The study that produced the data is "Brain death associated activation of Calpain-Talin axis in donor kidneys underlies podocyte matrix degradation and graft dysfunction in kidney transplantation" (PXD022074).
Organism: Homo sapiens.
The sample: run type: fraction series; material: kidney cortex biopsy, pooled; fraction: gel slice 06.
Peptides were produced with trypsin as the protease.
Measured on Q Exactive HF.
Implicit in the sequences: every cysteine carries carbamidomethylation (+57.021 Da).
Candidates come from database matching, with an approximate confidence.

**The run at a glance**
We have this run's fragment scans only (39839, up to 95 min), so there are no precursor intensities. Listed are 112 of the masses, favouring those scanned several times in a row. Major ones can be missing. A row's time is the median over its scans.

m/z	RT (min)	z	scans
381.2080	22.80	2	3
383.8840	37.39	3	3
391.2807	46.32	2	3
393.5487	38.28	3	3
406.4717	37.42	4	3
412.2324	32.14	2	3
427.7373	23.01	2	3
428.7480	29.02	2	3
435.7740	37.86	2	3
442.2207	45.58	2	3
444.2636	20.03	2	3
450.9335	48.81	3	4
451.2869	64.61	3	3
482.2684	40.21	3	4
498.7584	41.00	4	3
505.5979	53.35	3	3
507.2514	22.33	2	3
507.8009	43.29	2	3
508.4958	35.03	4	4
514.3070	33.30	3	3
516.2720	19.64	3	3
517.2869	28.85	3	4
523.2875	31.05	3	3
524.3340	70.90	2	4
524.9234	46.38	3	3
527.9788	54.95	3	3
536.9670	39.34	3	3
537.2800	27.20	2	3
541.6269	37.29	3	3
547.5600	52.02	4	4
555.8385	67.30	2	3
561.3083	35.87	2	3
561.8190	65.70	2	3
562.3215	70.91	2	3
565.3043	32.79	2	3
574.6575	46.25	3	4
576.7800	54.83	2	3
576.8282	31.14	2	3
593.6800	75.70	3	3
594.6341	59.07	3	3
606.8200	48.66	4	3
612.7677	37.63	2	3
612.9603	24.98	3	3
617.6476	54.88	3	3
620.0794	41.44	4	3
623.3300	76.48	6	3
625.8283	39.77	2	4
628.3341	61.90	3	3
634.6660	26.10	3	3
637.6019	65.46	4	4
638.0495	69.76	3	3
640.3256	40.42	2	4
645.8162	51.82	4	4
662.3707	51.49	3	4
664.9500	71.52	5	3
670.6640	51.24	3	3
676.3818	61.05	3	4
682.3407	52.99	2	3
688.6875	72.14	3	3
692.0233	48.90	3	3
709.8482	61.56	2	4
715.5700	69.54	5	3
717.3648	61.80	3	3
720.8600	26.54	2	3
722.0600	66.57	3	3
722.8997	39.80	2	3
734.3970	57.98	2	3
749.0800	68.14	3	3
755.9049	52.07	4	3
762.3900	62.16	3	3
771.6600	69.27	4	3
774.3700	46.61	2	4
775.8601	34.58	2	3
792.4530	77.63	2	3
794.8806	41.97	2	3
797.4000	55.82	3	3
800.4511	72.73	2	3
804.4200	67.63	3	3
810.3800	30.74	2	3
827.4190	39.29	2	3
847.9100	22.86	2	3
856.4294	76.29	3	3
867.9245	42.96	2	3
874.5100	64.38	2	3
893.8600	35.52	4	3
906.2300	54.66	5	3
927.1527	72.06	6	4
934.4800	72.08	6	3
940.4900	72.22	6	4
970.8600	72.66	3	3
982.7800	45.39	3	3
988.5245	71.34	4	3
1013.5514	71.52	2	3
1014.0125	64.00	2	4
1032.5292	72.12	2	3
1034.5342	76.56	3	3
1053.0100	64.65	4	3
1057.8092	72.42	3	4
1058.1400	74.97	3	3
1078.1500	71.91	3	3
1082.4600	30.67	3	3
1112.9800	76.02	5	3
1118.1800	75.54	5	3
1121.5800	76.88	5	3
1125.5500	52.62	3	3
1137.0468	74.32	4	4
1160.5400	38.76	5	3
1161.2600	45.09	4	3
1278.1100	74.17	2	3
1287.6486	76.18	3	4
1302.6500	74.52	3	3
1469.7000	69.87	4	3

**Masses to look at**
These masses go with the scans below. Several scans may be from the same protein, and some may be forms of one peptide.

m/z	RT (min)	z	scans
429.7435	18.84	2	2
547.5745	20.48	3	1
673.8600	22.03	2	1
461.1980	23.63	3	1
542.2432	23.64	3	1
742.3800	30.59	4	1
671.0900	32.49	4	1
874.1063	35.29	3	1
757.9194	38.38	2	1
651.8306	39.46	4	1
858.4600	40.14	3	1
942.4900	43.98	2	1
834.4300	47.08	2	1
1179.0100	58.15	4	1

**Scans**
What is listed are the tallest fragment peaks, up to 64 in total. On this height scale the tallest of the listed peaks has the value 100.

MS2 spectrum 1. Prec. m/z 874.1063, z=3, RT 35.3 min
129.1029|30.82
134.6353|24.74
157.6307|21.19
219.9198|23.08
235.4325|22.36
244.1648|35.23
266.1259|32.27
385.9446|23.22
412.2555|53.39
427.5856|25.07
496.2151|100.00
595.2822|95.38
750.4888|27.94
Assignments:
m/z 129.1029: y(1)-18
m/z 244.1648: y(2)
m/z 266.1259: internal HQ
m/z 412.2555: y(4)
m/z 496.2151: b(4)
m/z 595.2822: b(5)
m/z 750.4888: y(7)
Matches:
* TEHQVPSSVSSPDDAM[+15.9949]VSPLKPAPK (confidence 0.60)

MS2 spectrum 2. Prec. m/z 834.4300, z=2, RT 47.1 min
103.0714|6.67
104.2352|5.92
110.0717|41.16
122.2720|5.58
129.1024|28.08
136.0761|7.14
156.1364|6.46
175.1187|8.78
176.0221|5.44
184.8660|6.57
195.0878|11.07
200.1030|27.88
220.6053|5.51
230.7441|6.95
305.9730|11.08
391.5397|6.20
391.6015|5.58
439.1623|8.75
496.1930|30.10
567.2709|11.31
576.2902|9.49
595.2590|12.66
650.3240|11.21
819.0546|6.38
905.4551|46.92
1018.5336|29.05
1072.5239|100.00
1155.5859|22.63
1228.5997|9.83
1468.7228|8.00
Assignments:
m/z 110.0717: imm(H)
m/z 175.1187: y(1)
m/z 200.1030: b(2)
m/z 650.3240: b(6)
m/z 905.4551: y(8)
m/z 1018.5336: y(9)
m/z 1155.5859: y(10)
Matches:
* AQLEAHLGQVMESVR (confidence 0.90)

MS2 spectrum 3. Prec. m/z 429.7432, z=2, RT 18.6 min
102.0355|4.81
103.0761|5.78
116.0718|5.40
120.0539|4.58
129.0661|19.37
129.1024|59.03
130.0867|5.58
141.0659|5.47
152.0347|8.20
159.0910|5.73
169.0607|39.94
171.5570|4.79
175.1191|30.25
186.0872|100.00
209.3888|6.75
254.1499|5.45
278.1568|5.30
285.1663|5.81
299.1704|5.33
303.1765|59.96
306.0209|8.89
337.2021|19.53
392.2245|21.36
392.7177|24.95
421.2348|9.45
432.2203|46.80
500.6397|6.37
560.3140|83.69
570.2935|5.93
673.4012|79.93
Assignments:
m/z 169.0607: b(2)-17
m/z 175.1191: y(1)
m/z 186.0872: b(2)
m/z 285.1663: y(2)-18
m/z 299.1704: b(3)
m/z 303.1765: y(2)
m/z 337.2021: y(5)(2+)
m/z 392.2245: y(6)-18(2+)
m/z 392.7177: y(6)-17(2+)
m/z 421.2348: parent-17(2+)
m/z 432.2203: y(3)
m/z 560.3140: y(4)
m/z 673.4012: y(5)
Matches:
* GQLKEQR (confidence 0.99)

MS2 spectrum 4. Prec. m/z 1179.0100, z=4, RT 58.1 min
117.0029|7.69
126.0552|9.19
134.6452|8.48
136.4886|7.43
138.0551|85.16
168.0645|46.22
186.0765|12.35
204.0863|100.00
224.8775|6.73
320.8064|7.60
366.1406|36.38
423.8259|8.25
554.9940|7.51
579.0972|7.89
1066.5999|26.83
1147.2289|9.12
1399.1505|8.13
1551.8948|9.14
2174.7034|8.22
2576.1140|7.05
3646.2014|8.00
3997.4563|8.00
Assignments: -
Matches: no peptide assigned

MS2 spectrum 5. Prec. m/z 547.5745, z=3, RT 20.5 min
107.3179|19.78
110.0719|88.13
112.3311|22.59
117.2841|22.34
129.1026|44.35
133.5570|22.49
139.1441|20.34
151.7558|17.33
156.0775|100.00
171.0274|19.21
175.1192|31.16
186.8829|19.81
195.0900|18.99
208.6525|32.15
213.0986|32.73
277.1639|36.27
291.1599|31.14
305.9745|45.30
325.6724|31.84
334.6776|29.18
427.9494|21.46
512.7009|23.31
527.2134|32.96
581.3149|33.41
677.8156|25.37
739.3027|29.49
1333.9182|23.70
Assignments:
m/z 110.0719: imm(H)
m/z 156.0775: y(1)
m/z 213.0986: y(2)
m/z 291.1599: b(5)(2+)
m/z 325.6724: b(6)-18(2+)
m/z 334.6776: b(6)(2+)
m/z 527.2134: y(5)
m/z 581.3149: b(5)
m/z 739.3027: y(7)
Matches:
* SRLSHSM[+15.9949]SPDAQDGH (confidence 0.90)

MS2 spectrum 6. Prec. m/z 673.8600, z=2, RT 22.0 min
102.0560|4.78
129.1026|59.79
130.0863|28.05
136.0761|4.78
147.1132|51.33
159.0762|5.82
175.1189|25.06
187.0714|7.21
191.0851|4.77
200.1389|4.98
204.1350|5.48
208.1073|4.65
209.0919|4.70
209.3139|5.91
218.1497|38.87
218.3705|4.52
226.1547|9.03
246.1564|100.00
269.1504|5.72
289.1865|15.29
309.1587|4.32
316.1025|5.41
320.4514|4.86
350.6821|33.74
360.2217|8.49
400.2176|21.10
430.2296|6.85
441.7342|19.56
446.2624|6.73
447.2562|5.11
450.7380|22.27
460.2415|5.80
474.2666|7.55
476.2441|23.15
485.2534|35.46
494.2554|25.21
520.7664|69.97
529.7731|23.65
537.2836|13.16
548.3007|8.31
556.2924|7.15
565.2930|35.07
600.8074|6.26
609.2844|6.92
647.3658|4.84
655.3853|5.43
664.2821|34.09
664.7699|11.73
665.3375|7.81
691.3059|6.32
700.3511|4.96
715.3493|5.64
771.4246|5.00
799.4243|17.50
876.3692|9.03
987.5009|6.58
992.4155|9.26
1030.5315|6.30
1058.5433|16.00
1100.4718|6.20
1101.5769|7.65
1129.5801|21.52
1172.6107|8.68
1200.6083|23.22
Assignments:
m/z 129.1026: y(1)-18
m/z 130.0863: y(1)-17
m/z 136.0761: imm(Y)
m/z 147.1132: y(1)
m/z 159.0762: internal SA
m/z 200.1389: y(2)-18
m/z 218.1497: y(2)
m/z 289.1865: y(3)
m/z 350.6821: b(6)(2+)
m/z 360.2217: y(4)
m/z 400.2176: b(7)(2+)
m/z 430.2296: y(5)-17
m/z 441.7342: b(8)-18(2+)
m/z 447.2562: y(5)
m/z 450.7380: b(8)(2+)
m/z 485.2534: b(9)-18(2+)
m/z 494.2554: b(9)(2+)
m/z 520.7664: b(10)-18(2+)
m/z 529.7731: b(10)(2+)
m/z 537.2836: b(5)
m/z 548.3007: y(6)
m/z 556.2924: b(11)-18(2+)
m/z 565.2930: b(11)(2+)
m/z 600.8074: b(12)(2+)
m/z 647.3658: y(7)
m/z 665.3375: parent-17(2+)
m/z 700.3511: b(6)
m/z 771.4246: a(7)
m/z 799.4243: b(7)
m/z 987.5009: b(9)
m/z 1058.5433: b(10)
m/z 1101.5769: a(11)
m/z 1129.5801: b(11)
m/z 1172.6107: y(12)-18
m/z 1200.6083: b(12)
Matches:
* RVSGHYVTSAAAK (confidence 0.99)

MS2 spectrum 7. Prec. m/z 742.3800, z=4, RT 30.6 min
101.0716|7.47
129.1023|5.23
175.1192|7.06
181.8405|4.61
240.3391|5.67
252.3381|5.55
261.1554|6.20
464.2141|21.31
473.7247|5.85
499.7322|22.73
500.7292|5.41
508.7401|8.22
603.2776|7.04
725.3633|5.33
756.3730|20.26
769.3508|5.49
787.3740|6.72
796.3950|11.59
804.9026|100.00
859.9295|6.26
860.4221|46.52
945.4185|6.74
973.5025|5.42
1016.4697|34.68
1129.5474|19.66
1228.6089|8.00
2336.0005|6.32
Assignments:
m/z 101.0716: imm(Q)
m/z 129.1023: y(1)-18
m/z 261.1554: y(2)
m/z 464.2141: b(9)-18(2+)
m/z 499.7322: b(10)-18(2+)
m/z 508.7401: b(10)(2+)
m/z 603.2776: b(5)
m/z 756.3730: y(14)(2+)
m/z 769.3508: b(7)-18
m/z 796.3950: y(15)-17(2+)
m/z 804.9026: y(15)(2+)
m/z 859.9295: b(17)-17(2+)
m/z 860.4221: y(16)-17(2+)
m/z 945.4185: b(9)
m/z 1016.4697: b(10)
m/z 1129.5474: b(11)
m/z 1228.6089: b(12)
Matches:
* ERTESPSASALVQPPANTEEGKTHSVNK selected as M+2 (confidence 0.90)

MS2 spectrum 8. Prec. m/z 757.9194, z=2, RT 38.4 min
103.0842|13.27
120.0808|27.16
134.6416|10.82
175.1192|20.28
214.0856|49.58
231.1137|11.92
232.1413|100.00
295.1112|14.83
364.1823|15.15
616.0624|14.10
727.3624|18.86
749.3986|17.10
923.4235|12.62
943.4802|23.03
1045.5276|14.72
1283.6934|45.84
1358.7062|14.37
Assignments:
m/z 175.1192: y(1)
m/z 232.1413: y(2)
m/z 749.3986: parent-17(2+)
m/z 1045.5276: y(10)
m/z 1283.6934: b(12)
Matches:
* RVTIPSNTISVN[+0.9840]GR (confidence 0.75)

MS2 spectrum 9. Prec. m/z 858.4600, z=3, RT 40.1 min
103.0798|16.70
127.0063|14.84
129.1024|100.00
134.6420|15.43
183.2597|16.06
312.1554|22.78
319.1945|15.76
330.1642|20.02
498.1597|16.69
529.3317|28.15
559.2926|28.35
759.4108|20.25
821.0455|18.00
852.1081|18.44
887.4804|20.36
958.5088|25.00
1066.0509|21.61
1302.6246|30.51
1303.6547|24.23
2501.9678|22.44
Assignments:
m/z 312.1554: b(3)-18
m/z 330.1642: b(3)
m/z 559.2926: y(4)
m/z 759.4108: y(6)
m/z 852.1081: parent-18(3+)
m/z 887.4804: y(7)
m/z 958.5088: y(8)
m/z 1302.6246: y(11)
Matches:
* LSELKETVELKSQEAQSLQQQR selected as M+1 (confidence 0.85)

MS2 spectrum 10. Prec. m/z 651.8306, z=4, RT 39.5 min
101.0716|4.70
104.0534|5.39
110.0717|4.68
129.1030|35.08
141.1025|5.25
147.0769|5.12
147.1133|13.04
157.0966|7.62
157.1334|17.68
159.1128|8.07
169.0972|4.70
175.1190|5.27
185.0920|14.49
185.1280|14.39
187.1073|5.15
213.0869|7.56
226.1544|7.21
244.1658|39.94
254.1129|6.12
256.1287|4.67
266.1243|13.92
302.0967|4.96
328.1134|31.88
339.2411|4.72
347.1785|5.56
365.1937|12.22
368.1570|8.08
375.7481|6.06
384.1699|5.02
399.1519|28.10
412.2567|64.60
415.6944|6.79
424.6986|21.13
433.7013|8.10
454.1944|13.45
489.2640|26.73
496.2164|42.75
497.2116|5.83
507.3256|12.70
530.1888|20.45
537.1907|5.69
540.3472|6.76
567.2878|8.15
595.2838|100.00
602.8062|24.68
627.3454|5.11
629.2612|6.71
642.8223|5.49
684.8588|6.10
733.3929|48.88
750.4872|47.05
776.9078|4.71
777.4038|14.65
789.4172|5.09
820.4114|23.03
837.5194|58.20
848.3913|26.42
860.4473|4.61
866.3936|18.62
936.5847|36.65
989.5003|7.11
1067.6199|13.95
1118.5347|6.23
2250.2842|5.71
Assignments:
m/z 101.0716: imm(Q)
m/z 104.0534: imm(M)
m/z 110.0717: imm(H)
m/z 129.1030: y(1)-18
m/z 141.1025: internal PA-28
m/z 147.1133: y(1)
m/z 157.0966: internal PS-28
m/z 159.1128: internal SV-28
m/z 169.0972: internal PA
m/z 185.0920: internal PS
m/z 187.1073: internal SV
m/z 213.0869: b(2)-18
m/z 226.1544: y(2)-18
m/z 244.1658: y(2)
m/z 266.1243: internal HQ
m/z 302.0967: internal DDA
m/z 328.1134: internal PDD
m/z 339.2411: internal PLK
m/z 365.1937: internal HQV
m/z 368.1570: b(3)
m/z 375.7481: y(7)(2+)
m/z 399.1519: internal PDDA
m/z 412.2567: y(4)
m/z 424.6986: b(8)-18(2+)
m/z 433.7013: b(8)(2+)
m/z 489.2640: y(14)(3+)
m/z 496.2164: b(4)
m/z 507.3256: internal PLKPA
m/z 530.1888: internal PDDAM
m/z 540.3472: y(5)
m/z 567.2878: a(5)
m/z 595.2838: b(5)
m/z 627.3454: y(12)(2+)
m/z 629.2612: internal PDDAMV
m/z 684.8588: y(13)(2+)
m/z 733.3929: y(14)(2+)
m/z 750.4872: y(7)
m/z 776.9078: y(15)(2+)
m/z 820.4114: y(16)(2+)
m/z 837.5194: y(8)
m/z 848.3913: b(8)-18
m/z 866.3936: b(8)
m/z 936.5847: y(9)
m/z 1067.6199: y(10)
Matches:
* TEHQVPSSVSSPDDAMVSPLKPAPK (confidence 0.99)

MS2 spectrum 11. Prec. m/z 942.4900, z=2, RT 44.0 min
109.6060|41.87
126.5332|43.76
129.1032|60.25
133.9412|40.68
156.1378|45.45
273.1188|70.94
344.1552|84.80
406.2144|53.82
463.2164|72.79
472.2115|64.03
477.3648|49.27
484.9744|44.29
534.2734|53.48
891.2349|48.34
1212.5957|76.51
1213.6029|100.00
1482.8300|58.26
Assignments:
m/z 129.1032: y(1)-18
m/z 273.1188: b(3)
m/z 344.1552: b(4)
m/z 406.2144: y(3)
m/z 463.2164: b(10)-17(2+)
m/z 472.2115: b(5)
m/z 534.2734: y(4)
m/z 1212.5957: y(10)
m/z 1213.6029: y(10) isotope
Matches:
* ASNAQAKPSSFFLQMQK selected as M+1 (confidence 0.90)

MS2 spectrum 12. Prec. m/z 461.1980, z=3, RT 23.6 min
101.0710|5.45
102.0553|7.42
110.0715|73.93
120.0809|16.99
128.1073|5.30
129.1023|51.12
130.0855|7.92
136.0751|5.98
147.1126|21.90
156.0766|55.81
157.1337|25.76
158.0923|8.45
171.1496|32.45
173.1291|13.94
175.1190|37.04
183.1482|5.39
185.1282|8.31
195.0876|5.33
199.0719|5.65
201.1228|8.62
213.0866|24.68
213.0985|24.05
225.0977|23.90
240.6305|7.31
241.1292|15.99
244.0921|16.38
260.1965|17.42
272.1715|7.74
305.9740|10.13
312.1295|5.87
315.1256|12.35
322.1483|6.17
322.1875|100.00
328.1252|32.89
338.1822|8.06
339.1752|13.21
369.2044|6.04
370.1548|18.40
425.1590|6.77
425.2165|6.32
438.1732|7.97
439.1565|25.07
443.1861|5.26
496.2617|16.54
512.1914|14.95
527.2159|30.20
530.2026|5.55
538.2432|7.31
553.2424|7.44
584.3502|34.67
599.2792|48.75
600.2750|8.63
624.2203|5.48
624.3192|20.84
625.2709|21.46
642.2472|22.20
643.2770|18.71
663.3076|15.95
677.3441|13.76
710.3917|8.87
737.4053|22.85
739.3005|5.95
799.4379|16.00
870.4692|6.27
Against scan 5, the neutral mass is about 259.13 Da lighter. The peaks in common include that scan's y(1), y(2), y(5) and y(7).
Assignments:
m/z 101.0710: imm(Q)
m/z 110.0715: imm(H)
m/z 156.0766: y(1)
m/z 173.1291: a(2)
m/z 195.0876: y(2)-18
m/z 201.1228: b(2)
m/z 213.0985: y(2)
m/z 312.1295: internal SHS
m/z 322.1483: b(6)(2+)
m/z 328.1252: y(3)
m/z 338.1822: b(3)
m/z 370.1548: y(7)(2+)
m/z 425.2165: b(4)
m/z 438.1732: y(4)-18
m/z 439.1565: y(4)-17
m/z 527.2159: y(5)
m/z 538.2432: b(5)-18
m/z 625.2709: b(6)-18
m/z 642.2472: y(6)
m/z 739.3005: y(7)
Matches:
* LSHSMSPDAQDGH (confidence 0.99)

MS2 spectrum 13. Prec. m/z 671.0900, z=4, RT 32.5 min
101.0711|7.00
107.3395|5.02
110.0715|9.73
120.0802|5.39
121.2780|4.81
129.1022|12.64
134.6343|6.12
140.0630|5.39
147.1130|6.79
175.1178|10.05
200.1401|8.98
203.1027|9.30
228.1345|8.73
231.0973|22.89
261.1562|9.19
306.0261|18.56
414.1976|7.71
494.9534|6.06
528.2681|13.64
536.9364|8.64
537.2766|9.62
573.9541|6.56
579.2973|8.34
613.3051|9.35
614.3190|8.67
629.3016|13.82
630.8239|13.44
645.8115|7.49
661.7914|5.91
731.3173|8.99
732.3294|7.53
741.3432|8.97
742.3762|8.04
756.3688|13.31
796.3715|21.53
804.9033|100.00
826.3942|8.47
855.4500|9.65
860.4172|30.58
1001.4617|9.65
Assignments:
m/z 101.0711: imm(Q)
m/z 110.0715: imm(H)
m/z 129.1022: y(1)-18
m/z 147.1130: y(1)
m/z 200.1401: internal VQ-28
m/z 203.1027: a(2)
m/z 228.1345: internal VQ
m/z 231.0973: b(2)
m/z 261.1562: y(2)
m/z 414.1976: internal PSASA
m/z 536.9364: y(15)(3+)
m/z 731.3173: b(8)
m/z 756.3688: y(14)(2+)
m/z 804.9033: y(15)(2+)
m/z 826.3942: b(9)-18
m/z 860.4172: y(16)-17(2+)
Matches:
* TESPSASALVQPPANTEEGKTHSVNK selected as M+2 (confidence 0.60)

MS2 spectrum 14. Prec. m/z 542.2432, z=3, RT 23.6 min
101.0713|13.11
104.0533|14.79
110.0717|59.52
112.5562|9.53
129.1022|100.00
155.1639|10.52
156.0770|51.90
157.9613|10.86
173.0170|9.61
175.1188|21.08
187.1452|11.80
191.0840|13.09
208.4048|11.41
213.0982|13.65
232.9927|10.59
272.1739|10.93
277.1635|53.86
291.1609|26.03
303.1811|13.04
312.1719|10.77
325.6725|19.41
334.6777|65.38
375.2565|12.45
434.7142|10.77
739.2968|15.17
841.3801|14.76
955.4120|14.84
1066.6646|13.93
Against scan 5, the neutral mass is about 15.99 Da lighter. Recurring here: scan 5's b(5)(2+), b(6)(2+), y(1), y(2) and y(7).
Assignments:
m/z 101.0713: imm(Q)
m/z 104.0533: imm(M)
m/z 110.0717: imm(H)
m/z 156.0770: y(1)
m/z 213.0982: y(2)
m/z 291.1609: b(5)(2+)
m/z 325.6725: b(6)-18(2+)
m/z 334.6777: b(6)(2+)
m/z 739.2968: y(7)
Matches:
* SRLSHSMSPDAQDGH (confidence 0.90)

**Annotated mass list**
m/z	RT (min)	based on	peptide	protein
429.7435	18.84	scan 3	GQLKEQR	GOLGA2
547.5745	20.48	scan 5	SRLSHSM[+15.9949]SPDAQDGH	COBLL1
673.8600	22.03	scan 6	RVSGHYVTSAAAK	COBLL1
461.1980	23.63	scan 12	LSHSMSPDAQDGH	COBLL1
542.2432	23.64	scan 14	SRLSHSMSPDAQDGH	COBLL1
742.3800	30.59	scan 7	ERTESPSASALVQPPANTEEGKTHSVNK selected as M+2	COBLL1
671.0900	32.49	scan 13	TESPSASALVQPPANTEEGKTHSVNK selected as M+2 (uncertain)	COBLL1, if the peptide is right
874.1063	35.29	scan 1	TEHQVPSSVSSPDDAM[+15.9949]VSPLKPAPK (uncertain)	COBLL1, if the peptide is right
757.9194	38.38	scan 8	RVTIPSNTISVN[+0.9840]GR (uncertain)	COBLL1, if the peptide is right
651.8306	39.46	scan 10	TEHQVPSSVSSPDDAMVSPLKPAPK	COBLL1
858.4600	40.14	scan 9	LSELKETVELKSQEAQSLQQQR selected as M+1	GOLGA2
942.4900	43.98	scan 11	ASNAQAKPSSFFLQMQK selected as M+1	COBLL1
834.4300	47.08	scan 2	AQLEAHLGQVMESVR	GOLGA2
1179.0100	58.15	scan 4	unknown	-

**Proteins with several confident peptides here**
- Scans 2, 3 and 9: 3 peptides of Golgin subfamily A member 2 (GOLGA2, Q08379). These scans cover residues 373-387, 591-612 and 756-762 of its 1002 residues.
- Scans 5, 6, 7, 10, 11, 12 and 14: 6 peptides of Cordon-bleu protein-like 1 (COBLL1, Q53SF7). These scans cover residues 804-828, 857-886, 1002-1029 and 1114-1128 of its 1128 residues. Scans 1, 8 and 13 may belong here too.